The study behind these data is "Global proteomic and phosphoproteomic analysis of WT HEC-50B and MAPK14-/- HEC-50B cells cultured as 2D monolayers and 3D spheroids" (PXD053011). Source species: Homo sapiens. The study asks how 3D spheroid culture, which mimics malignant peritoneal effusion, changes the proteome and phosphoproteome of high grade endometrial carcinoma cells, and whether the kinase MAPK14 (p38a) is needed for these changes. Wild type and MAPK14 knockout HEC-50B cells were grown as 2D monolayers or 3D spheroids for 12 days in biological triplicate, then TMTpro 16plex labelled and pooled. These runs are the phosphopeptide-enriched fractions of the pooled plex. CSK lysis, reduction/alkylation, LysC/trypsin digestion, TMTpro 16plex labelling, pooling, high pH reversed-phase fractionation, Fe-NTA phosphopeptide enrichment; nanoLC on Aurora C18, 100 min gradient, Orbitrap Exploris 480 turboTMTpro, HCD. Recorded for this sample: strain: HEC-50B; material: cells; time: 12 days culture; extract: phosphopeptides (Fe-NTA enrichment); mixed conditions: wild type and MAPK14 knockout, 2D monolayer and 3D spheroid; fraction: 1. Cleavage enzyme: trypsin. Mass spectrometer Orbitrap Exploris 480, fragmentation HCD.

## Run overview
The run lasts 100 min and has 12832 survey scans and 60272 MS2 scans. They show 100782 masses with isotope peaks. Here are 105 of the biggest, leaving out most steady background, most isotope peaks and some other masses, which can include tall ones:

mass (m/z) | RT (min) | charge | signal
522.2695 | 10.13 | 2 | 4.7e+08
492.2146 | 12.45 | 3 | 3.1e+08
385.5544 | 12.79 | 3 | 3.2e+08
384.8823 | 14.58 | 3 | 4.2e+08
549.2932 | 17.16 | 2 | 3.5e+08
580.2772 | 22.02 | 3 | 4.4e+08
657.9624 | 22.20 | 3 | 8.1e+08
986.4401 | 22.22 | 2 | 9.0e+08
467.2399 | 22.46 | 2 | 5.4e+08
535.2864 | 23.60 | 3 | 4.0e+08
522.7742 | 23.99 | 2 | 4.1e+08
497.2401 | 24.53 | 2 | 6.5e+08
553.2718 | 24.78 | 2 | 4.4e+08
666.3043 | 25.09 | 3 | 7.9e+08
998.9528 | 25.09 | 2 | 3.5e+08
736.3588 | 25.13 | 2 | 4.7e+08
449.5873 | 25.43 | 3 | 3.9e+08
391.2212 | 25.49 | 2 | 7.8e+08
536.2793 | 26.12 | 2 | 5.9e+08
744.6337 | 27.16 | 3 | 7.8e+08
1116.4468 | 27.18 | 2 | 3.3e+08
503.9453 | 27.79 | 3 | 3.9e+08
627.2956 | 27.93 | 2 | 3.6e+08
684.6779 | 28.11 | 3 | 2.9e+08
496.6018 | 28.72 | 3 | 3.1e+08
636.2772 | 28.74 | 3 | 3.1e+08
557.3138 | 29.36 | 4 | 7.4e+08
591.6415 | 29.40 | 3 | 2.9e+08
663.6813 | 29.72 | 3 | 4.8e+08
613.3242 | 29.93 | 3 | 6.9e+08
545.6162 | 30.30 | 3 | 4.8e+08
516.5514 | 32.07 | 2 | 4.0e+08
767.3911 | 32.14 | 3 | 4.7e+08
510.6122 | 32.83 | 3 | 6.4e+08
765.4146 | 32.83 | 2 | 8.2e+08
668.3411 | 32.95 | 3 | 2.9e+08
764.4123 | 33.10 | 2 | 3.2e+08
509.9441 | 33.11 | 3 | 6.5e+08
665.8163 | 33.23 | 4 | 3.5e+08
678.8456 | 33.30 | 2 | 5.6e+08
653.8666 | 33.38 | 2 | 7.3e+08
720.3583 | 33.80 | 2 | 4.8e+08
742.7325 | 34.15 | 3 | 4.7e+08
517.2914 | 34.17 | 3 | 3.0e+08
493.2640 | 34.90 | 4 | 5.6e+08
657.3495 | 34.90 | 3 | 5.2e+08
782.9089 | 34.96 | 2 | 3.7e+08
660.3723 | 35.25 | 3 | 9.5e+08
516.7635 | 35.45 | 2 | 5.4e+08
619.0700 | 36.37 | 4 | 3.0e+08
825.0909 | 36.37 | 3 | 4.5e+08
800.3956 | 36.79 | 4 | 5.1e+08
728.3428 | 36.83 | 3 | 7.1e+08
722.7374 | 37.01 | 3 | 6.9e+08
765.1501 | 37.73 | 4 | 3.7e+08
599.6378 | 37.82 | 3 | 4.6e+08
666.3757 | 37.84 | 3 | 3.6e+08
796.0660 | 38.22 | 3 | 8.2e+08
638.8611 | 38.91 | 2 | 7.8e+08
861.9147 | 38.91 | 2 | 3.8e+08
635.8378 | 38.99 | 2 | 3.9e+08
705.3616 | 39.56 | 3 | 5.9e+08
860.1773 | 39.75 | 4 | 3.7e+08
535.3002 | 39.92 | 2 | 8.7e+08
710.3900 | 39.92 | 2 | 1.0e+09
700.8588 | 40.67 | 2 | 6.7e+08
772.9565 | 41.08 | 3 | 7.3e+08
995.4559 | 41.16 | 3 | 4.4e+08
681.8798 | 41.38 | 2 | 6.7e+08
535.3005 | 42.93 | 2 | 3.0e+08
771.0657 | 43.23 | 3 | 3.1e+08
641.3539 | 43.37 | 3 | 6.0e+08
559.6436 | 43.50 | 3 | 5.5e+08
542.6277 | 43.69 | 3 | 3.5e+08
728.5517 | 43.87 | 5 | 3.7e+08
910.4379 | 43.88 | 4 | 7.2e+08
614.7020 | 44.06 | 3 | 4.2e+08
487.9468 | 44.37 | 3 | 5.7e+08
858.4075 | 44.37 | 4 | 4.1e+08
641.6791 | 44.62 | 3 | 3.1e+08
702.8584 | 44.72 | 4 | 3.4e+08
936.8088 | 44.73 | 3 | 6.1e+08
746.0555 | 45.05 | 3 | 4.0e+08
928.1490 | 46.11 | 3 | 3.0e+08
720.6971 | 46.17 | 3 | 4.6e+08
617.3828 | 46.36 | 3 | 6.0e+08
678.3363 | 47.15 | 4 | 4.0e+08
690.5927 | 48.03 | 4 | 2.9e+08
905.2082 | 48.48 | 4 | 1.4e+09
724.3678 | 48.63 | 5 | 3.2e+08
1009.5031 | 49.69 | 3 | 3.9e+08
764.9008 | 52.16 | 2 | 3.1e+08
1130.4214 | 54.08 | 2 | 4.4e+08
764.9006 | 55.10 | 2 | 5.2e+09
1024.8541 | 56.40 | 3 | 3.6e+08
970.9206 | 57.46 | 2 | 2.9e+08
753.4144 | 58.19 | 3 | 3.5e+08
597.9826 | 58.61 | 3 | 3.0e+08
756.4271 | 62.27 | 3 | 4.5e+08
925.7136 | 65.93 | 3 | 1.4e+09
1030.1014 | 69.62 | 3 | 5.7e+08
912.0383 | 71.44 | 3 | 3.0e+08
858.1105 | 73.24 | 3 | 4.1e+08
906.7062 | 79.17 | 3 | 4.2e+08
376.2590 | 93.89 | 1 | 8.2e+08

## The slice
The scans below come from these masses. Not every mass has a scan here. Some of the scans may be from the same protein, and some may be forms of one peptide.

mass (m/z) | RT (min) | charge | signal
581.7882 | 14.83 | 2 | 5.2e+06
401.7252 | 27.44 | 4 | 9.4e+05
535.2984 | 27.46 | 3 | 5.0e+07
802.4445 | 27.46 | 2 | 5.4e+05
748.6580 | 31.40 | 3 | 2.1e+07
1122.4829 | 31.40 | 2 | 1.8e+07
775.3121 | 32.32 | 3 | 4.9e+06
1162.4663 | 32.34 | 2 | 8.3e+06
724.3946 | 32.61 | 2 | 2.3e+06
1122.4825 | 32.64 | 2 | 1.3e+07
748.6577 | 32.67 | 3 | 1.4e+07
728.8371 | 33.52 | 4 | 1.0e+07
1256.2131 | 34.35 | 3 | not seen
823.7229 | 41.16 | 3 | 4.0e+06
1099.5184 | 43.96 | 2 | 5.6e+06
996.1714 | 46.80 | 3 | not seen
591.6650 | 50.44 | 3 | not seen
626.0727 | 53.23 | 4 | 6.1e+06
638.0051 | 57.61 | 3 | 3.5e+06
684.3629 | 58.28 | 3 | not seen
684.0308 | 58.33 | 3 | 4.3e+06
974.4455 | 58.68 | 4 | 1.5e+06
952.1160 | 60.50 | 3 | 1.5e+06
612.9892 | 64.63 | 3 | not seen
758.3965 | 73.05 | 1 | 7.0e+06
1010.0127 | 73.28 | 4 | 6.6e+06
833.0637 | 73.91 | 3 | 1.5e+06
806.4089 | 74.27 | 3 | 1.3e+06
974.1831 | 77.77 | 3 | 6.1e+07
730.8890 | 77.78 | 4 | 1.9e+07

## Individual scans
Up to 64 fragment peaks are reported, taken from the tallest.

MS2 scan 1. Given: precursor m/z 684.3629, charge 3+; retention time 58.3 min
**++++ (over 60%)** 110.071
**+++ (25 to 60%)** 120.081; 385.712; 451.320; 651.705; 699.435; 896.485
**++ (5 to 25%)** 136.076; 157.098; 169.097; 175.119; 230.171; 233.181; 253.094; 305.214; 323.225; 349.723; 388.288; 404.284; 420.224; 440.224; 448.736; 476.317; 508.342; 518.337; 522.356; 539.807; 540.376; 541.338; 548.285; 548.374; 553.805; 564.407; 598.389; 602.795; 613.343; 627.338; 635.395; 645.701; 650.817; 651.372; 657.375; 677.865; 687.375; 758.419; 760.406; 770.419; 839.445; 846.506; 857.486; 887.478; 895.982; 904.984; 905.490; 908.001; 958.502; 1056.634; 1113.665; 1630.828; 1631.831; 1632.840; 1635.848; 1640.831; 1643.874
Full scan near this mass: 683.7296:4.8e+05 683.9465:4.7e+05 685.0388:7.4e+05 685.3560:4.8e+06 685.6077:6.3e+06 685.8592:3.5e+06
Peak labels: y1 +K[TMTpro] (451.320), y2 +F (598.389), y3 +T (699.435), y4 +F (846.506), y6 +PL (1056.634), y7 +G (1113.665), b2 +[TMTpro]-GR (518.337), b4 +HD (770.419), b4 2+ (385.712), b8 2+ (602.795), b5-H3PO4 (839.445), b5-H3PO4 2+ (420.224), b6-H3PO4 2+ (448.736), b8-H3PO4 2+ (553.805), b9-H3PO4 2+ (627.338), b10-H3PO4 2+ (677.865), parent-H3PO4 3+ (651.372), internal-HD (253.094), imm(H) (110.071), imm(F) (120.081), cleaved tag (305.214), parent-H3PO4 3+ M+1 (651.705)
Proposed sequence: [TMTpro]-GRHDS[Phospho]GPLFTFK[TMTpro] with an M+1 precursor
Match confidence: 0.99
From: Alpha-1B adrenergic receptor (ADRA1B, P35368)

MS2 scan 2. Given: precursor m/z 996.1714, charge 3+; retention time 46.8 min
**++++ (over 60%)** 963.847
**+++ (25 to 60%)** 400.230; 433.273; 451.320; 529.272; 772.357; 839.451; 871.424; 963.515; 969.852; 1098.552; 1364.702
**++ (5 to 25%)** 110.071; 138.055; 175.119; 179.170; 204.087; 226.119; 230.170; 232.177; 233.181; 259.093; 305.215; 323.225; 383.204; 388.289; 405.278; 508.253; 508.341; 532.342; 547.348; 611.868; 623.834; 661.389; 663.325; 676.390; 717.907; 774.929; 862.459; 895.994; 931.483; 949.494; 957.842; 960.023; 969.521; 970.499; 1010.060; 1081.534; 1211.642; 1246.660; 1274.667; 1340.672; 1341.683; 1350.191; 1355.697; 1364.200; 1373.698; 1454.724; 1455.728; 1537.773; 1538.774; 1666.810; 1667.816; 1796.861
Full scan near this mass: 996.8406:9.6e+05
Peak labels: y1 +R (175.119), y3 +PQ (400.230), y4 +E (529.272), y6 +NE (772.357), y7 +V (871.424), y8 +V (970.499), y9 +Q (1098.552), y10 +I (1211.642), y11 +E (1340.672), y12 +N (1454.724), b1 +[TMTpro]-Q (433.273), b2 +V (532.342), b3 +E (661.389), b4 2+ +K[TMTpro] (547.348), b5 2+ +E (611.868), b6 2+ +E (676.390), y3-NH3 (383.204), y9-NH3 (1081.534), y13-H3PO4 (1537.773), y14-H3PO4 (1666.810), b7-H3PO4 2+ (717.907), b8-H3PO4 2+ (774.929), b9-H3PO4 2+ (839.451), b10-H3PO4 2+ (895.994), b11-H3PO4 2+ (960.023), a1 (405.278), parent-H3PO4 3+ (963.515), internal-PQ (226.119), internal-EE (259.093), cleaved tag (305.215), parent-H3PO4 3+ M+1 (963.847), y11 M+1 (1341.683), y12 M+1 (1455.728), y13-H3PO4 M+1 (1538.774), y14-H3PO4 M+1 (1667.816)
Proposed sequence: [TMTpro]-QVEK[TMTpro]EET[Phospho]NEIQVVNEEPQR
Match confidence: 0.99
From: Golgi membrane protein 1 (GOLM1, Q8NBJ4)

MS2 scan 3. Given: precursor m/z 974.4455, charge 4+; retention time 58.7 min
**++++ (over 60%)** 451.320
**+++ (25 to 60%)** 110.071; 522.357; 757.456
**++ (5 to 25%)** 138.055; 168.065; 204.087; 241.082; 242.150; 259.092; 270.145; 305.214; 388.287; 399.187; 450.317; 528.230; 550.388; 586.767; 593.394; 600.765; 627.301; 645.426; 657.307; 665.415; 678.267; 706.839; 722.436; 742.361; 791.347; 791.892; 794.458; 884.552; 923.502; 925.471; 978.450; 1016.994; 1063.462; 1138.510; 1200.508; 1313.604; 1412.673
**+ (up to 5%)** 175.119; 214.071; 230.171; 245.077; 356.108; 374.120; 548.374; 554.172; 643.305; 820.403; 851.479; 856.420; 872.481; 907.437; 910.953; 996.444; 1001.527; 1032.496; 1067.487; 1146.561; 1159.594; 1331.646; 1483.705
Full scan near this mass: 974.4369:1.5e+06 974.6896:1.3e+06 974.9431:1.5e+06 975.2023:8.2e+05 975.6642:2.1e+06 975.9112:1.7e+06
Peak labels: y1 +K[TMTpro] (451.320), y2 +A (522.357), y3 +A (593.394), y4 +E (722.436), y5 +E (851.479), b3 +[Acetyl]-AGV (270.145), b4 +E (399.187), b5 +E (528.230), b6 +V (627.301), y15-H3PO4 2+ (910.953), y17-H3PO4 2+ (1016.994), a3 (242.150), imm(H) (110.071), cleaved tag (305.214)
Proposed sequence: [Acetyl]-AGVEEVAASGSHLNGDLDPDDREEGAAS[Phospho]TAEEAAK[TMTpro]
Match confidence: 0.60
Next best: [Acetyl]-AGVEEVAASGSHLNGDLDPDDREEGAAST[Phospho]AEEAAK[TMTpro] [0.30]
The peaks do not settle the modification site.
From: Methionine aminopeptidase 2 (METAP2, P50579)

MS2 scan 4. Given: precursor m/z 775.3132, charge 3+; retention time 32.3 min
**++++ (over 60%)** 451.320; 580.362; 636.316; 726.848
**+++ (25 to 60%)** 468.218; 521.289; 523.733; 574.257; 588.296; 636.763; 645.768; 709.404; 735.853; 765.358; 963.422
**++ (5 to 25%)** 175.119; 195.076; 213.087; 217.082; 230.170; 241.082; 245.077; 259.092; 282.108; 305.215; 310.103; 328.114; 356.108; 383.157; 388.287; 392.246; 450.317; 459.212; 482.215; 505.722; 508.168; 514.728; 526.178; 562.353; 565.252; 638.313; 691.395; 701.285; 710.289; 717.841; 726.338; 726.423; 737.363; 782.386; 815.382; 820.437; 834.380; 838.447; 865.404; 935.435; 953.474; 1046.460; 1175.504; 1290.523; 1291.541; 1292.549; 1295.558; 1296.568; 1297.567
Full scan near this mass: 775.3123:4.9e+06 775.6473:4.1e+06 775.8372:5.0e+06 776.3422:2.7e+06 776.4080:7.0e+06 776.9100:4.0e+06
Peak labels: y1 +K[TMTpro] (451.320), y2 +E (580.362), y3 +E (709.404), y4 +E (838.447), y5 +D (953.474), b1 +[TMTpro]-S (392.246), b2 +E (521.289), b3 +D (636.316), b4 +E (765.358), y2-H2O (562.353), y3-H2O (691.395), y4-H2O (820.437), b5-H3PO4 (834.380), b6-H3PO4 (963.422), a4 (737.363), internal-ED-CO (217.082), internal-EE-H2O (241.082), internal-ED (245.077), internal-EE (259.092), cleaved tag (305.215)
Proposed sequence: [TMTpro]-SEDES[Phospho]ET[Phospho]EDEEEK[TMTpro]
Match confidence: 0.99
From: DNA replication licensing factor MCM3 (MCM3, P25205)

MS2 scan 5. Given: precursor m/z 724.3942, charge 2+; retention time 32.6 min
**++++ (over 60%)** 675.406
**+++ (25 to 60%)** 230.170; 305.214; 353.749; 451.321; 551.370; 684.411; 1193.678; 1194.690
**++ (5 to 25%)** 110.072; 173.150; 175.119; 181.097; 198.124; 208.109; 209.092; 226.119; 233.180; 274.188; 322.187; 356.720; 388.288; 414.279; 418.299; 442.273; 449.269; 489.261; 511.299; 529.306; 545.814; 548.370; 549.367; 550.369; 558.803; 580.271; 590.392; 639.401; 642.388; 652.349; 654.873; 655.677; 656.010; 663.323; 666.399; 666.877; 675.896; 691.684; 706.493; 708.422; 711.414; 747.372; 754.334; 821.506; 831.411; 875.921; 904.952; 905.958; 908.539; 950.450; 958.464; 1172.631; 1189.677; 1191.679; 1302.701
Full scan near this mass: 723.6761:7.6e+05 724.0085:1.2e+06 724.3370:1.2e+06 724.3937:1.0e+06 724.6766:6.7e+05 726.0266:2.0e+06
Peak labels: y1 +K[TMTpro] (451.321), y3 +ST (639.401), b1 +[TMTpro]-H (442.273), b2 +S (529.306), b3 +L (642.388), y4-H3PO4 (708.422), y5-H3PO4 (821.506), y6-H3PO4 (908.539), b2-H2O (511.299), b4-H3PO4 (711.414), a1 (414.279), parent-H3PO4 2+ (675.406), imm(H) (110.072), cleaved tag (305.214)
Proposed sequence: [TMTpro]-HSLS[Phospho]STK[TMTpro]
Match confidence: 0.90
From: Huntingtin (HTT, P42858)

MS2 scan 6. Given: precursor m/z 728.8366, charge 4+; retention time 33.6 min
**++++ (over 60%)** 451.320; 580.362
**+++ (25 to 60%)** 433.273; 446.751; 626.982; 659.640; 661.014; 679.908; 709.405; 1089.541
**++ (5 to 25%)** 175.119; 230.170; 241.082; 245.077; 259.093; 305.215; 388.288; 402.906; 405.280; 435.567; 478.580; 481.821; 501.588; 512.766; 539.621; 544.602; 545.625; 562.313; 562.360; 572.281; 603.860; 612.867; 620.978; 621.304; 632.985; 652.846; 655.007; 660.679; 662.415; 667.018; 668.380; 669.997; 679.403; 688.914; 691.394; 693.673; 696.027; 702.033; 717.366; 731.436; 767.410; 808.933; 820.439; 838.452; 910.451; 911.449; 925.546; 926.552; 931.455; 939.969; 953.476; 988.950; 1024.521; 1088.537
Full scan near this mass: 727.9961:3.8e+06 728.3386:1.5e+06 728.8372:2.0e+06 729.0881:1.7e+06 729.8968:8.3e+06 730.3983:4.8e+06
Relative to scan 4, the neutral mass is about 588.40 Da heavier. The peaks in common include that scan's y1, y2, y3, y4 and y5.
Peak labels: y1 +K[TMTpro] (451.320), y2 +E (580.362), y3 +E (709.405), y4 +E (838.452), y5 +D (953.476), b5 2+ (652.846), b5 3+ (435.567), b6 2+ +E (717.366), b6 3+ (478.580), y3-H2O (691.394), y4-H2O (820.439), b3-H3PO4 2+ (481.821), b5-H3PO4 2+ (603.860), b6-H3PO4 2+ (668.380), b11-H3PO4 2+ (988.950), cleaved tag (305.215)
Proposed sequence: [TMTpro]-K[TMTpro]RS[Phospho]EDES[Phospho]ETEDEEEK[TMTpro]
Match confidence: 0.80
Next best: [TMTpro]-K[TMTpro]RS[Phospho]EDESET[Phospho]EDEEEK[TMTpro] [0.20]
The peaks do not settle the modification site.
From: DNA replication licensing factor MCM3 (MCM3, P25205)

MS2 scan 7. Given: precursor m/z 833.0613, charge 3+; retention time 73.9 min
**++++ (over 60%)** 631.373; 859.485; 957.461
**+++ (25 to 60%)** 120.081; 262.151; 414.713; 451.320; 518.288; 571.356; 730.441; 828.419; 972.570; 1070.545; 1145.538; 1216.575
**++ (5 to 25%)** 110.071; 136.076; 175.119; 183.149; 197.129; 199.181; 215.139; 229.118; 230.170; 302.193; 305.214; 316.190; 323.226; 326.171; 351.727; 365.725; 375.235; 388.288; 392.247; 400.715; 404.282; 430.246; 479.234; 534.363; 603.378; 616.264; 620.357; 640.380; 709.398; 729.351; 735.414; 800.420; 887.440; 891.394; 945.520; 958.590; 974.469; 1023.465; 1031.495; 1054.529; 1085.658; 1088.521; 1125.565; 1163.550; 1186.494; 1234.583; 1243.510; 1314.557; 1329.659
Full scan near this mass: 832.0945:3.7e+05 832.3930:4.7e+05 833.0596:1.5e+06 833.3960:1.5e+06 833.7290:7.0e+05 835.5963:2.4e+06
Peak labels: y1 +R (175.119), y2 +S (262.151), y3 +L (375.235), y5 +PV (571.356), y11 (1186.494), y12 +G (1243.510), y13 +A (1314.557), b1 +[TMTpro]-S (392.247), b3 +GS[Phospho] (616.264), b4 +I (729.351), b5 +V (828.419), b6 +E (957.461), b7 +L (1070.545), y6-H3PO4 (640.380), y8-H3PO4 (887.440), y9-H3PO4 (974.469), y10-H3PO4 (1031.495), y11-H3PO4 (1088.521), y12-H3PO4 (1145.538), y13-H3PO4 (1216.575), y14-H3PO4 (1329.659), b3-H3PO4 (518.288), b4-H3PO4 (631.373), b5-H3PO4 (730.441), b6-H3PO4 (859.485), b7-H3PO4 (972.570), b8-H3PO4 (1085.658), a5 (800.420), internal-PV (197.129), internal-VE (229.118), cleaved tag (305.214)
Proposed sequence: [TMTpro]-SGS[Phospho]IVELIAGGGSSC[Carbamidomethyl]S[Phospho]PVLSR
Match confidence: 0.95
From: Huntingtin (HTT, P42858)

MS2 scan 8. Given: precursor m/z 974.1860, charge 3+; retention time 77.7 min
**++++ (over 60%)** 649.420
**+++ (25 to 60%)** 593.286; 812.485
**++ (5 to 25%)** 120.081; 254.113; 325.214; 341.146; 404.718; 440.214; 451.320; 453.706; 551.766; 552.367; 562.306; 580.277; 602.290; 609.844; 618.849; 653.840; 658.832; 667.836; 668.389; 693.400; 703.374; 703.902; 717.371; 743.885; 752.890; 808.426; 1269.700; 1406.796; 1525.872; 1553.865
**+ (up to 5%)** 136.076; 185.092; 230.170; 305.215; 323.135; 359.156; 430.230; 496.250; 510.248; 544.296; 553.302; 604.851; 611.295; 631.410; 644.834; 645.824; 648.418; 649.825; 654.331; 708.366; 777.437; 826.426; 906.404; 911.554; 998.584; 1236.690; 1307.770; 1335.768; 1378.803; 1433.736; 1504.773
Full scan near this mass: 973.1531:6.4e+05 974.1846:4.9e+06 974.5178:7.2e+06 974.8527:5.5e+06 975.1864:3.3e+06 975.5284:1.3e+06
Peak labels: y1 +K[TMTpro] (451.320), y2 +T (552.367), y3 +P (649.420), y3 2+ (325.214), y4 +Y (812.485), y5 +V (911.554), y6 +S (998.584), y9 +PSS (1269.700), b4 (906.404), b4 2+ (453.706), b5 2+ +L (510.248), b7 2+ +TT (611.295), b8 2+ +L (667.836), b9 +V (1433.736), b9 2+ (717.371), b10 +A (1504.773), b10 2+ (752.890), b11 2+ +F (826.426), y3-H2O (631.410), b3-H3PO4 (693.400), b4-H3PO4 (808.426), b4-H3PO4 2+ (404.718), b6-H2O 2+ (551.766), b7-H3PO4 2+ (562.306), b7-H2O 2+ (602.290), b8-H3PO4 (1236.690), b8-H3PO4 2+ (618.849), b8-H2O 2+ (658.832), b9-H3PO4 (1335.768), b9-H3PO4 2+ (668.389), b9-H2O 2+ (708.366), b10-H3PO4 (1406.796), b10-H3PO4 2+ (703.902), b10-H2O 2+ (743.885), b11-H3PO4 (1553.865), b11-H3PO4 2+ (777.437), internal-PS (185.092), internal-PSSS (359.156), imm(F) (120.081), imm(Y) (136.076), cleaved tag (305.215)
Proposed sequence: [TMTpro]-RYS[Phospho]DLTTLVAFPSSSVYPTK[TMTpro]
Match confidence: 0.99
From: DNA replication licensing factor MCM3 (MCM3, P25205)

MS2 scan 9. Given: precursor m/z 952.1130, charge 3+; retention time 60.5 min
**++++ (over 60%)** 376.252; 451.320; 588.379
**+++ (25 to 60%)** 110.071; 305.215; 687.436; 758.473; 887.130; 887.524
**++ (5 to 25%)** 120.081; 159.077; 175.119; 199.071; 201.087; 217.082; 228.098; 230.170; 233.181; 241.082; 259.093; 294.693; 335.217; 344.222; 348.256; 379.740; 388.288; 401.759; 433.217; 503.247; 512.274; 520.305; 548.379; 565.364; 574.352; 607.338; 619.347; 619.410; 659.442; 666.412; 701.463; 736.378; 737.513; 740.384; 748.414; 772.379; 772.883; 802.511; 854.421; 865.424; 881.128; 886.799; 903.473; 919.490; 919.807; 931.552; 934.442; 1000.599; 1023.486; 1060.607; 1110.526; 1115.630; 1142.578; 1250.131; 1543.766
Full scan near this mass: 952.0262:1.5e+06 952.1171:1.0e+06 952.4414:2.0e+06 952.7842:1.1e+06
Peak labels: y1 +K[TMTpro] (451.320), y2 +H (588.379), y2 2+ (294.693), y3 +L (701.463), y4 +T (802.511), y4 2+ (401.759), y5 +E (931.552), b1 +[TMTpro]-A (376.252), b3 +PT (574.352), b4 +L (687.436), b5 +A (758.473), b6 +E (887.524), b7 +L (1000.599), b8 +D (1115.630), a1 (348.256), a4 (659.442), internal-ES-H2O (199.071), internal-AE (201.087), internal-ES (217.082), internal-EE-H2O (241.082), internal-EE (259.093), internal-PTLAE (512.274), imm(H) (110.071), cleaved tag (305.215)
Proposed sequence: [TMTpro]-APTLAELDS[Phospho]S[Phospho]ESEEETLHK[TMTpro]
Match confidence: 0.35
Next best: [TMTpro]-APTLAELDSS[Phospho]ES[Phospho]EEETLHK[TMTpro] [0.35]; [TMTpro]-APTLAELDS[Phospho]SES[Phospho]EEETLHK[TMTpro] [0.30]
The peaks do not settle the modification site.
From: Protein spire homolog 1 (SPIRE1, Q08AE8)

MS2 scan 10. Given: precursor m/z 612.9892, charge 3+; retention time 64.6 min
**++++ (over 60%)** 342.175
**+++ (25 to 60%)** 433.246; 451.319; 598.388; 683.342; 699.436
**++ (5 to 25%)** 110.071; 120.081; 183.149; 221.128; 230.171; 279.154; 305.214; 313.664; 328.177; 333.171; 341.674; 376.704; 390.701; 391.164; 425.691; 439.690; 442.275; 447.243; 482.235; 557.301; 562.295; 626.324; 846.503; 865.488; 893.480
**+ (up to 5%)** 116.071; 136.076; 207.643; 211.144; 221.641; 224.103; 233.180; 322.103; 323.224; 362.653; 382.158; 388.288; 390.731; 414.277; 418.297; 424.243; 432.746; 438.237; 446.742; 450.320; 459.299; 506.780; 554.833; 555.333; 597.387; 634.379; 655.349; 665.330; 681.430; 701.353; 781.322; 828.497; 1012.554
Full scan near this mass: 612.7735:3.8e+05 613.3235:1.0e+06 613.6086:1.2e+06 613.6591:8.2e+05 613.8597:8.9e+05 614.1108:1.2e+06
Peak labels: y1 +K[TMTpro] (451.319), y2 +F (598.388), y3 +T (699.436), y4 +F (846.503), b1 +[TMTpro]-H (442.275), b1 2+ (221.641), b2 +D (557.301), b2 2+ (279.154), b3 2+ +S[Phospho] (362.653), b4 +G (781.322), b4 2+ (391.164), b5 2+ +P (439.690), y3-H2O (681.430), y4-H2O (828.497), b3-H3PO4 (626.324), b3-H3PO4 2+ (313.664), b4-H3PO4 (683.342), b4-H3PO4 2+ (342.175), b4-H2O 2+ (382.158), b5-H3PO4 2+ (390.701), b6-H3PO4 (893.480), b6-H3PO4 2+ (447.243), a1 (414.277), internal-PL-CO (183.149), internal-PL (211.144), imm(H) (110.071), imm(F) (120.081), cleaved tag (305.214)
Proposed sequence: [TMTpro]-HDS[Phospho]GPLFTFK[TMTpro]
Match confidence: 0.99
From: Alpha-1B adrenergic receptor (ADRA1B, P35368)

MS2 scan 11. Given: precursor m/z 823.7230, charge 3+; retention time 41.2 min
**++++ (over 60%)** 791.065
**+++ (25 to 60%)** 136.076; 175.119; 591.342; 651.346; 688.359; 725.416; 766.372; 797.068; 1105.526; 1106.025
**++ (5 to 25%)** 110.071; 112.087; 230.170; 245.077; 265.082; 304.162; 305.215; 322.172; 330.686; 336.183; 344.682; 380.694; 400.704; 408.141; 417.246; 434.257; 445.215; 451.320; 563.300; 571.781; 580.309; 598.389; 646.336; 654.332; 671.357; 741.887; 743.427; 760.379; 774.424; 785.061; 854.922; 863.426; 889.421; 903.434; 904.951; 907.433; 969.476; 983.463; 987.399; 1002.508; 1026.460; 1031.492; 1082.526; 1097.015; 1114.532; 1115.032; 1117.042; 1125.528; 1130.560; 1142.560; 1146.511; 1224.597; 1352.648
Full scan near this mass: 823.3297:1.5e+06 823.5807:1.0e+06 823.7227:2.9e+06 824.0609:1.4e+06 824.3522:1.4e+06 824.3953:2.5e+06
Peak labels: y1 +R (175.119), y5 (671.357), y5 2+ (336.183), y6 2+ +E (400.704), y9 +VNE (1142.560), y9 2+ (571.781), y12 2+ +IQV (741.887), y14 2+ +NE (863.426), b1 +[TMTpro]-E (434.257), b2 +E (563.300), b5 +T[Phospho]NE (987.399), y5-NH3 (654.332), y8-NH3 (1026.460), y9-NH3 (1125.528), y10-NH3 (1224.597), y11-NH3 (1352.648), y14-NH3 2+ (854.922), y15-H3PO4 2+ (904.951), y16-H3PO4 2+ (969.476), b3-H3PO4 (646.336), b4-H3PO4 (760.379), b5-H3PO4 (889.421), b6-H3PO4 (1002.508), b7-H3PO4 (1130.560), parent-H3PO4 3+ (791.065), imm(R-NH3) (112.087), cleaved tag (305.215)
Proposed sequence: [TMTpro]-EET[Phospho]NEIQVVNEEPQRDR
Match confidence: 0.99
From: Golgi membrane protein 1 (GOLM1, Q8NBJ4)

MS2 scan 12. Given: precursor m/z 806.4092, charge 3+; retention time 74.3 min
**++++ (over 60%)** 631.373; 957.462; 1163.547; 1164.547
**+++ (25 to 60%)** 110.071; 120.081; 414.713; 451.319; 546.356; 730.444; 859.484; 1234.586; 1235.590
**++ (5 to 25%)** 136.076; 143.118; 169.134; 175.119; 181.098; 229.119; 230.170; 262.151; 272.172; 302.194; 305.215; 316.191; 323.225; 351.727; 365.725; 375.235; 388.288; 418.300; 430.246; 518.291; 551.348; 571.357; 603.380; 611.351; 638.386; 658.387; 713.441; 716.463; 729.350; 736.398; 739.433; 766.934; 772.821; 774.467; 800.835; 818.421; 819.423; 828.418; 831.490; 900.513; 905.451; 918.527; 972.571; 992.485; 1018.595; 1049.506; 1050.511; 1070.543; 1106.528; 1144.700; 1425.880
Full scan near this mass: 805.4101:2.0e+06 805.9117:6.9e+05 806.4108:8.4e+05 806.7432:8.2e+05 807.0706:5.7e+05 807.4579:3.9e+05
Against scan 7, this peptide measures about 79.96 Da lighter. Shared peaks include scan 7's b4, b5, b6, b7, y1, y2, y3 and y5. Moved by the same mass: scan 7's y11 to 1106.528, y12 to 1163.547, y13 to 1234.586.
Peak labels: y1 +R (175.119), y2 +S (262.151), y3 +L (375.235), y5 +PV (571.357), y6 +S (658.387), y7 +C[Carbamidomethyl] (818.421), y8 +S (905.451), y9 +S (992.485), y10 +G (1049.506), y11 +G (1106.528), y12 +G (1163.547), y13 +A (1234.586), b4 (729.350), b5 +V (828.418), b6 +E (957.462), b7 +L (1070.543), b3-H3PO4 (518.291), b4-H3PO4 (631.373), b5-H3PO4 (730.444), b6-H3PO4 (859.484), b7-H3PO4 (972.571), internal-VE (229.119), cleaved tag (305.215), y12 M+1 (1164.547), y13 M+1 (1235.590)
Proposed sequence: [TMTpro]-SGS[Phospho]IVELIAGGGSSC[Carbamidomethyl]SPVLSR
Match confidence: 0.70
Next best: [TMTpro]-S[Phospho]GSIVELIAGGGSSC[Carbamidomethyl]SPVLSR [0.30]
The peaks do not settle the modification site.
From: Huntingtin (HTT, P42858)

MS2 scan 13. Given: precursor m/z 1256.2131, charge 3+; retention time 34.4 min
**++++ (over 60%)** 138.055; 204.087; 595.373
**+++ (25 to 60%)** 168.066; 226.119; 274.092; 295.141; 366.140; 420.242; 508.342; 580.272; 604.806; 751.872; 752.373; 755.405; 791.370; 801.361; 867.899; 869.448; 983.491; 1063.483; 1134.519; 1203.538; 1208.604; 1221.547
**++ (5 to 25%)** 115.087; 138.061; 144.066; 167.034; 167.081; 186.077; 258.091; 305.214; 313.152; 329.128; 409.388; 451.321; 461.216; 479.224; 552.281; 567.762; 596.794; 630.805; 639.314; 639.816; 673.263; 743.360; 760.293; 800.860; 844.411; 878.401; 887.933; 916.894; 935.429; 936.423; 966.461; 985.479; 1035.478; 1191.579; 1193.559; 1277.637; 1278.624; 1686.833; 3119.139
Peak labels: y1 +K[TMTpro] (451.321), y2 +G (508.342), y3 +S (595.373), y4 +C[Carbamidomethyl] (755.405), y5 +N (869.448), y6 +N (983.491), y8 +PQ (1208.604), y8 2+ (604.806), y11 2+ +PQS[Phospho] (800.860), y14 2+ +SPS (936.423), b1 +[TMTpro]-D (420.242), b2 +C[Carbamidomethyl] (580.272), b4 +PN (791.370), b5 +S (878.401), b6 +G (935.429), b7 +Q (1063.483), b8 +A (1134.519), b9 +S (1221.547), y6-NH3 (966.461), y8-NH3 (1191.579), y9-H3PO4 2+ (639.314), y11-H3PO4 2+ (751.872), y13-H3PO4 (1686.833), b9-H2O (1203.538), a2 (552.281), a9 (1193.559), internal-PQ (226.119), internal-C[Carbamidomethyl]P (258.091), internal-QSP-H2O (295.141), internal-QSP (313.152), internal-PC[Carbamidomethyl]A (329.128), internal-PC[Carbamidomethyl]ASEQ (673.263), cleaved tag (305.214), y9-H3PO4 2+ M+1 (639.816), y11-H3PO4 2+ M+1 (752.373), y11 2+ M+1 (801.361)
Proposed sequence: [TMTpro]-DC[Carbamidomethyl]PNSGQASPC[Carbamidomethyl]ASEQSPSPQS[Phospho]PQNNC[Carbamidomethyl]SGK[TMTpro] with an M+2 precursor
Match confidence: 0.95
From: MLX-interacting protein (MLXIP, Q9HAP2)

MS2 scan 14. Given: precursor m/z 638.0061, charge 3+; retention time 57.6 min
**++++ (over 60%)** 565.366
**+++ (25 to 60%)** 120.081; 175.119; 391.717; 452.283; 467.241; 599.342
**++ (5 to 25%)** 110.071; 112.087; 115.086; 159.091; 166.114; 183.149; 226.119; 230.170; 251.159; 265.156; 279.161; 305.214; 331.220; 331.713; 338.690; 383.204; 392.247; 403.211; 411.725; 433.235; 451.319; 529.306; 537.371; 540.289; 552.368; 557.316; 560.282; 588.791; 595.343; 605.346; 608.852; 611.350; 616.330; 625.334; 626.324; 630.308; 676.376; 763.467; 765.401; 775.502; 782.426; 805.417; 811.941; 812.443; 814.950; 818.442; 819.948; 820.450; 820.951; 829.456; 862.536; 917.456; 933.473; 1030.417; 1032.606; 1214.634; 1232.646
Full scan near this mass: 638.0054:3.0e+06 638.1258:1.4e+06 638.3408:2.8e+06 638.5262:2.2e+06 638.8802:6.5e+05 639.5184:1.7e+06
Peak labels: y1 +R (175.119), y2 +R (331.220), y2 2+ (166.114), y4 +PE (557.316), y4 2+ (279.161), y6 +PQ (782.426), y6 2+ (391.717), b1 +[TMTpro]-F (452.283), b2 +L (565.366), b4 +PI (775.502), b5 +S (862.536), y4-NH3 (540.289), y6-NH3 (765.401), y6-NH3 2+ (383.204), y7-H3PO4 2+ (433.235), y11-H3PO4 2+ (625.334), b7-H3PO4 (1032.606), a2 (537.371), parent-H3PO4 3+ (605.346), internal-PQ (226.119), imm(R-NH3) (112.087), imm(F) (120.081), cleaved tag (305.214)
Proposed sequence: [TMTpro]-FLPISST[Phospho]PQPERR
Match confidence: 0.95
From: Protein spire homolog 1 (SPIRE1, Q08AE8)

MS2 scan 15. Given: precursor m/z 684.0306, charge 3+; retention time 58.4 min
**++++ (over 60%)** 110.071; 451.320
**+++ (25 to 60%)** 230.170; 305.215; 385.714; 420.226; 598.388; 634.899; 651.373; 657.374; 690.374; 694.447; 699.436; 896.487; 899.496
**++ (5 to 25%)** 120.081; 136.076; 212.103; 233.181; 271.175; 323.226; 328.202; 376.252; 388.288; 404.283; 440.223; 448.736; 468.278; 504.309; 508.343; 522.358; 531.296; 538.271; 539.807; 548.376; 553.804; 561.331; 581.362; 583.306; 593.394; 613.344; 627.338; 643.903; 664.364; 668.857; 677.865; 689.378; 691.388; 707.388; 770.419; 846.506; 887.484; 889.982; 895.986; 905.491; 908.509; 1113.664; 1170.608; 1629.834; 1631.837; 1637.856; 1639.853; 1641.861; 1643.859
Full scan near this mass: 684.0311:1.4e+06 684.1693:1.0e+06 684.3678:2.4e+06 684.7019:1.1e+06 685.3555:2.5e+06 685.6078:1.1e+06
Relative to scan 10, this peptide measures about 213.12 Da heavier. The peaks in common include scan 10's y1, y2, y3 and y4. Shifted by that mass, divided by the ion's charge: that scan's b1 2+ to 328.202 (b3 2+ here), b2 to 770.419 (b4 here), b2 2+ to 385.714 (b4 2+ here).
Peak labels: y1 +K[TMTpro] (451.320), y2 +F (598.388), y3 +T (699.436), y4 +F (846.506), y7 +GPL (1113.664), b3 2+ +[TMTpro]-GRH (328.202), b4 +D (770.419), b4 2+ (385.714), y2-NH3 (581.362), b5-H3PO4 2+ (420.226), b6-H3PO4 2+ (448.736), b8-H3PO4 2+ (553.804), b9-H3PO4 2+ (627.338), b10-H3PO4 2+ (677.865), parent-H3PO4 3+ (651.373), imm(H) (110.071), imm(F) (120.081), cleaved tag (305.215)
Proposed sequence: [TMTpro]-GRHDS[Phospho]GPLFTFK[TMTpro]
Match confidence: 0.99
From: Alpha-1B adrenergic receptor (ADRA1B, P35368)

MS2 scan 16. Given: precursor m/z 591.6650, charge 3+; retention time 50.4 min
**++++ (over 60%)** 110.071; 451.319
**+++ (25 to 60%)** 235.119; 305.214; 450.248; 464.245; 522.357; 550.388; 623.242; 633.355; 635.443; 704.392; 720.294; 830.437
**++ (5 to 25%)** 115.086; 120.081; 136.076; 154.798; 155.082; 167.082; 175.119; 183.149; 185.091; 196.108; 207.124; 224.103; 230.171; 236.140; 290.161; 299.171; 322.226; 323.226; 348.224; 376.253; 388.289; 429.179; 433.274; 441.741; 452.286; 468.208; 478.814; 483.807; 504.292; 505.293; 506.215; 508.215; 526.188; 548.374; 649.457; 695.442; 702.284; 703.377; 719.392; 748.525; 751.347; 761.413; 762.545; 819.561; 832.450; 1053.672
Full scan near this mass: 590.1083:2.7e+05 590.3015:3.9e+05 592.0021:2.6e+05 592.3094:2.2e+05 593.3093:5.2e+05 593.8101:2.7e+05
Peak labels: y1 +K[TMTpro] (451.319), y2 +A (522.357), y3 +L (635.443), y4 +L (748.525), b1 +[TMTpro]-A (376.253), b2 +E (505.293), b3 +Q (633.355), b4 +A (704.392), b5 +G (761.413), b6-H3PO4 (830.437), cleaved tag (305.214)
Proposed sequence: [TMTpro]-AEQAGS[Phospho]PLLAK[TMTpro]
Match confidence: 0.99
From: TPR and ankyrin repeat-containing protein 1 (TRANK1, O15050)

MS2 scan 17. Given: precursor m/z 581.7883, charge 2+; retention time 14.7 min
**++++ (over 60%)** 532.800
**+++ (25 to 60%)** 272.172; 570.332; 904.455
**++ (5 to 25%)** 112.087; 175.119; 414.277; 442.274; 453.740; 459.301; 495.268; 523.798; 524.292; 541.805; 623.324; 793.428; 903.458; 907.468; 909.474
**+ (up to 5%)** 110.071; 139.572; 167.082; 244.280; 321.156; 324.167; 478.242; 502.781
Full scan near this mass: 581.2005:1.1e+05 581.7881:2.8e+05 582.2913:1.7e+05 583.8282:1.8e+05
Peak labels: y1 +R (175.119), y2 +P (272.172), b1 +[TMTpro]-H (442.274), b2 +Q (570.332), y5-H3PO4 (495.268), y6-H3PO4 (623.324), b5-H3PO4 (793.428), a1 (414.277), parent-H3PO4 2+ (532.800), imm(H) (110.071), imm(R-NH3) (112.087)
Proposed sequence: [TMTpro]-HQPGS[Phospho]PR
Match confidence: 0.60
Next best: anything else [0.40]
From: Protein YIPF1 (YIPF1, Q9Y548), if the peptide is right

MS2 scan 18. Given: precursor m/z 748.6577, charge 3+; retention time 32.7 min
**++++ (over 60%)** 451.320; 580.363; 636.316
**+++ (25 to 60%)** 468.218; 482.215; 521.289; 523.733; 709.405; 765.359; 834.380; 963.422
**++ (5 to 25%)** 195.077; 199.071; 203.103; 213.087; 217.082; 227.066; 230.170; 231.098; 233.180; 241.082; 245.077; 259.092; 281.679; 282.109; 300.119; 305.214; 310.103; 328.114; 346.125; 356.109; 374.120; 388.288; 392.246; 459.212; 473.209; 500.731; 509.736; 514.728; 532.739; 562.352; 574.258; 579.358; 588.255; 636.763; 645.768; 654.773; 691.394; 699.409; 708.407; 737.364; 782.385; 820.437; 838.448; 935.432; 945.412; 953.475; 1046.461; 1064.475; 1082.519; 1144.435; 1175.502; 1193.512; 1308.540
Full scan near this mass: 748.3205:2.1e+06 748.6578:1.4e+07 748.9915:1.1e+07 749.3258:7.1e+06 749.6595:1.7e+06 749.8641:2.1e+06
Compared with scan 4, the neutral mass is about 79.97 Da lighter. The peaks in common include that scan's b2, b3, b4, y1, y2, y3, y4 and y5.
Peak labels: y1 +K[TMTpro] (451.320), y2 +E (580.363), y3 +E (709.405), y4 +E (838.448), y5 +D (953.475), y6 +E (1082.519), b1 +[TMTpro]-S (392.246), b2 +E (521.289), b3 +D (636.316), b4 +E (765.359), y2-H2O (562.352), y2-H2O 2+ (281.679), y3-H2O (691.394), y4-H2O (820.437), b5-H3PO4 (834.380), b6-H3PO4 (963.422), b7-H3PO4 (1064.475), b7-H2O (1144.435), b8-H3PO4 (1193.512), b9-H3PO4 (1308.540), a4 (737.364), internal-ET-CO (203.103), internal-ET-H2O (213.087), internal-ED-CO (217.082), internal-ED-H2O (227.066), internal-ET (231.098), internal-EE-H2O (241.082), internal-ED (245.077), internal-EE (259.092), internal-TED-H2O (328.114), internal-TED (346.125), internal-EDE-H2O (356.109), internal-EDE (374.120), cleaved tag (305.214)
Proposed sequence: [TMTpro]-SEDES[Phospho]ETEDEEEK[TMTpro]
Match confidence: 0.99
From: DNA replication licensing factor MCM3 (MCM3, P25205)

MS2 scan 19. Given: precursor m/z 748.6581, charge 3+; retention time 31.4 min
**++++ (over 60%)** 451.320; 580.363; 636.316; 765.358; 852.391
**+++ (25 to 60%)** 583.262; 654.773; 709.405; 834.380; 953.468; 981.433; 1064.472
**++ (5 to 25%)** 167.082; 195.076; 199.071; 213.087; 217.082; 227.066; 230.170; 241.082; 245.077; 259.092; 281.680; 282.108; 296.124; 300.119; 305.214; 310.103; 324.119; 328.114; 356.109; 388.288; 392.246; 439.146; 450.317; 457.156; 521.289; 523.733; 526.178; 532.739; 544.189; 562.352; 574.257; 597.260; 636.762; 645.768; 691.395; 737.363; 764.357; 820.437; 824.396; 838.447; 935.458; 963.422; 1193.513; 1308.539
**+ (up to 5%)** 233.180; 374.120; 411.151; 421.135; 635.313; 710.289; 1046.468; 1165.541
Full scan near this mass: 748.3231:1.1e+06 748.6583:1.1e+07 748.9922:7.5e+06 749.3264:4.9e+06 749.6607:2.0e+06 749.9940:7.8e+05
The same precursor as scan 18. A modification may sit on another residue here, which would move the fragments between the two sites. The peaks in common include that scan's b2, b3, b4, y1, y2, y3, y4 and y5.
Peak labels: y1 +K[TMTpro] (451.320), y2 +E (580.363), y3 +E (709.405), y4 +E (838.447), y5 +D (953.468), b1 +[TMTpro]-S (392.246), b2 +E (521.289), b3 +D (636.316), b4 +E (765.358), b5 +S (852.391), b6 +E (981.433), y2-H2O (562.352), y2-H2O 2+ (281.680), y3-H2O (691.395), y4-H2O (820.437), y5-H2O (935.458), b5-H2O (834.380), b6-H2O (963.422), b7-H3PO4 (1064.472), b8-H3PO4 (1193.513), b9-H3PO4 (1308.539), a4 (737.363), a5 (824.396), internal-ES-H2O (199.071), internal-ES (217.082), internal-ED-H2O (227.066), internal-EE-H2O (241.082), internal-ED (245.077), internal-EE (259.092), internal-EDE-H2O (356.109), internal-EDE (374.120), cleaved tag (305.214)
Proposed sequence: [TMTpro]-SEDESET[Phospho]EDEEEK[TMTpro]
Match confidence: 0.99
From: DNA replication licensing factor MCM3 (MCM3, P25205)

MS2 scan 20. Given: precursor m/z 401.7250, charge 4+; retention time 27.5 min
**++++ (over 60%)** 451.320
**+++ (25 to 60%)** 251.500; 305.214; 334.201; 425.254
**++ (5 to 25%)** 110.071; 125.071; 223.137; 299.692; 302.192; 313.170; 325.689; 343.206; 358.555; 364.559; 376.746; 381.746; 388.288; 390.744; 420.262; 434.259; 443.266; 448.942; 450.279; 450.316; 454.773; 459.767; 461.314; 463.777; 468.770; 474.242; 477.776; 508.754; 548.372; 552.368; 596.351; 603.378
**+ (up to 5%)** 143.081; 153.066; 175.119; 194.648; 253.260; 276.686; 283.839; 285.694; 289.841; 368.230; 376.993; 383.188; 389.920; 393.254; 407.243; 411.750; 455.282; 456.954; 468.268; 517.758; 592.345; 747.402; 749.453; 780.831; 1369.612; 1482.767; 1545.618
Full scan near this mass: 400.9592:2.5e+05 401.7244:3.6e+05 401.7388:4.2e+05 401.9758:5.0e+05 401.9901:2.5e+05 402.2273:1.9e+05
Peak labels: y1 +K[TMTpro] (451.320), y2 +T (552.368), y2 2+ (276.686), y5 2+ +LSS (420.262), b1 +[TMTpro]-R (461.314), b2 2+ +H (299.692), b3 2+ +S[Phospho] (383.188), y5-NH3 2+ (411.750), y6-H3PO4 2+ (454.773), b3-H3PO4 2+ (334.201), b4-H3PO4 2+ (390.744), b5-H3PO4 2+ (434.259), b5-H2O 2+ (474.242), b6-H3PO4 2+ (477.776), b6-H2O 2+ (517.758), imm(H) (110.071), cleaved tag (305.214)
Proposed sequence: [TMTpro]-RHS[Phospho]LSSTK[TMTpro]
Match confidence: 0.95
From: Huntingtin (HTT, P42858)

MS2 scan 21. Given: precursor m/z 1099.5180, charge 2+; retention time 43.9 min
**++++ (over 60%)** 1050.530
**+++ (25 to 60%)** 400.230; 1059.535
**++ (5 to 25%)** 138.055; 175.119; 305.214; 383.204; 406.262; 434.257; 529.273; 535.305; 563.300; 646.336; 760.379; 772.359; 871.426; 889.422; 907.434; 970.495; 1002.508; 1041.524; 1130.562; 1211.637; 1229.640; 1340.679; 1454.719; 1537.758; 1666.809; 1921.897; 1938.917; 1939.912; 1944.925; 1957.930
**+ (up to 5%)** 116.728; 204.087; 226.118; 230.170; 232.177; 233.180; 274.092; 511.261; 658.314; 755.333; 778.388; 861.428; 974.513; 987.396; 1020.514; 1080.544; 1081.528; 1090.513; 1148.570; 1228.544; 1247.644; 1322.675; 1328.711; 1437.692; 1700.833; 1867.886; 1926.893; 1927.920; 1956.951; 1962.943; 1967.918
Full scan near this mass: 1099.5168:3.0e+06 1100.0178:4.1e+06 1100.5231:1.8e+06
Compared with scan 11, this peptide measures about 271.13 Da lighter. The peaks in common include scan 11's b1, b2, b5 and y1. Shifted by that mass: scan 11's y5 to 400.230 (y3 here), y9 to 871.426 (y7 here).
Peak labels: y1 +R (175.119), y3 +PQ (400.230), y4 +E (529.273), y5 +E (658.314), y6 +N (772.359), y7 +V (871.426), y8 +V (970.495), y10 +IQ (1211.637), y11 +E (1340.679), y12 +N (1454.719), b1 +[TMTpro]-E (434.257), b2 +E (563.300), b5 +T[Phospho]NE (987.396), b7 +IQ (1228.544), y3-NH3 (383.204), y4-H2O (511.261), y6-NH3 (755.333), y9-H2O (1080.544), y9-NH3 (1081.528), y11-H2O (1322.675), y12-NH3 (1437.692), y13-H3PO4 (1537.758), y14-H3PO4 (1666.809), b3-H3PO4 (646.336), b4-H3PO4 (760.379), b5-H3PO4 (889.422), b6-H3PO4 (1002.508), b7-H3PO4 (1130.562), b8-H3PO4 (1229.640), b9-H3PO4 (1328.711), b12-H3PO4 (1700.833), a1 (406.262), a2 (535.305), parent-H3PO4 2+ (1050.530), parent-H2O 2+ (1090.513), internal-PQ (226.118), cleaved tag (305.214)
Proposed sequence: [TMTpro]-EET[Phospho]NEIQVVNEEPQR
Match confidence: 0.99
From: Golgi membrane protein 1 (GOLM1, Q8NBJ4)

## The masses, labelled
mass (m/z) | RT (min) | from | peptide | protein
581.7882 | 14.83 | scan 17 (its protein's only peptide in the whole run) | [TMTpro]-HQPGS[Phospho]PR (uncertain) | YIPF1, if the peptide is right (rests on one peptide)
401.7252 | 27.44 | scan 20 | [TMTpro]-RHS[Phospho]LSSTK[TMTpro] | HTT
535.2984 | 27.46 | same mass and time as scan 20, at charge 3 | [TMTpro]-RHS[Phospho]LSSTK[TMTpro] | HTT
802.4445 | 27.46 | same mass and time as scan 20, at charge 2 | [TMTpro]-RHS[Phospho]LSSTK[TMTpro] | HTT
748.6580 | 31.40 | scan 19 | [TMTpro]-SEDESET[Phospho]EDEEEK[TMTpro] | MCM3
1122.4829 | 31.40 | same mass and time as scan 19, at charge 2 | [TMTpro]-SEDESET[Phospho]EDEEEK[TMTpro] | MCM3
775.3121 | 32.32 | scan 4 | [TMTpro]-SEDES[Phospho]ET[Phospho]EDEEEK[TMTpro] | MCM3
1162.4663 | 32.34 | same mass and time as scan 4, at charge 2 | [TMTpro]-SEDES[Phospho]ET[Phospho]EDEEEK[TMTpro] | MCM3
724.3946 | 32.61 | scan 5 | [TMTpro]-HSLS[Phospho]STK[TMTpro] | HTT
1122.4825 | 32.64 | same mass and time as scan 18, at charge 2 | [TMTpro]-SEDES[Phospho]ETEDEEEK[TMTpro] | MCM3
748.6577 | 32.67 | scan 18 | [TMTpro]-SEDES[Phospho]ETEDEEEK[TMTpro] | MCM3
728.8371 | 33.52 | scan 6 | [TMTpro]-K[TMTpro]RS[Phospho]EDES[Phospho]ETEDEEEK[TMTpro] (site uncertain) | MCM3
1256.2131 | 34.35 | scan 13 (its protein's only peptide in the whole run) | [TMTpro]-DC[Carbamidomethyl]PNSGQASPC[Carbamidomethyl]ASEQSPSPQS[Phospho]PQNNC[Carbamidomethyl]SGK[TMTpro] with an M+2 precursor | MLXIP (rests on one peptide)
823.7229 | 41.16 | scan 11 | [TMTpro]-EET[Phospho]NEIQVVNEEPQRDR | GOLM1
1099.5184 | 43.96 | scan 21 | [TMTpro]-EET[Phospho]NEIQVVNEEPQR | GOLM1
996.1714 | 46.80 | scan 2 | [TMTpro]-QVEK[TMTpro]EET[Phospho]NEIQVVNEEPQR | GOLM1
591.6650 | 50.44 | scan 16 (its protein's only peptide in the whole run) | [TMTpro]-AEQAGS[Phospho]PLLAK[TMTpro] | TRANK1 (rests on one peptide)
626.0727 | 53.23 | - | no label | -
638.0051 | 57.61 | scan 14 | [TMTpro]-FLPISST[Phospho]PQPERR | SPIRE1
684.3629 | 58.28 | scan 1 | [TMTpro]-GRHDS[Phospho]GPLFTFK[TMTpro] with an M+1 precursor | ADRA1B
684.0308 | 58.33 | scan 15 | [TMTpro]-GRHDS[Phospho]GPLFTFK[TMTpro] | ADRA1B
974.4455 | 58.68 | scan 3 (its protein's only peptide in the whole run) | [Acetyl]-AGVEEVAASGSHLNGDLDPDDREEGAAS[Phospho]TAEEAAK[TMTpro] (site uncertain) | METAP2 (rests on one peptide)
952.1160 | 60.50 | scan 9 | [TMTpro]-APTLAELDS[Phospho]S[Phospho]ESEEETLHK[TMTpro] (site uncertain) | SPIRE1
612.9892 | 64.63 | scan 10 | [TMTpro]-HDS[Phospho]GPLFTFK[TMTpro] | ADRA1B
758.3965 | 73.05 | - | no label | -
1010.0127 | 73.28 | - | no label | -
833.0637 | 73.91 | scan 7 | [TMTpro]-SGS[Phospho]IVELIAGGGSSC[Carbamidomethyl]S[Phospho]PVLSR | HTT
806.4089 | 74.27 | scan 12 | [TMTpro]-SGS[Phospho]IVELIAGGGSSC[Carbamidomethyl]SPVLSR (site uncertain) | HTT
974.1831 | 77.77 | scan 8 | [TMTpro]-RYS[Phospho]DLTTLVAFPSSSVYPTK[TMTpro] | MCM3
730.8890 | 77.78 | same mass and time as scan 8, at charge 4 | [TMTpro]-RYS[Phospho]DLTTLVAFPSSSVYPTK[TMTpro] | MCM3

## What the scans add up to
- Scans 1, 10 and 15: 2 peptides of Alpha-1B adrenergic receptor (ADRA1B, P35368). These scans cover residues 466-477 of its 520 residues.
- Scans 2, 11 and 21: 3 peptides of Golgi membrane protein 1 (GOLM1, Q8NBJ4). These scans cover residues 249-269 of its 401 residues.
- Scans 4, 6, 8, 18 and 19: 3 peptides of DNA replication licensing factor MCM3 (MCM3, P25205). These scans cover residues 158-177 and 666-680 of its 808 residues.
- Scans 5, 7, 12 and 20: 3 peptides of Huntingtin (HTT, P42858). These scans cover residues 417-437 and 1860-1867 of its 3142 residues.
- Scans 9 and 14: 2 peptides of Protein spire homolog 1 (SPIRE1, Q08AE8). These scans cover residues 456-474 and 503-515 of its 756 residues.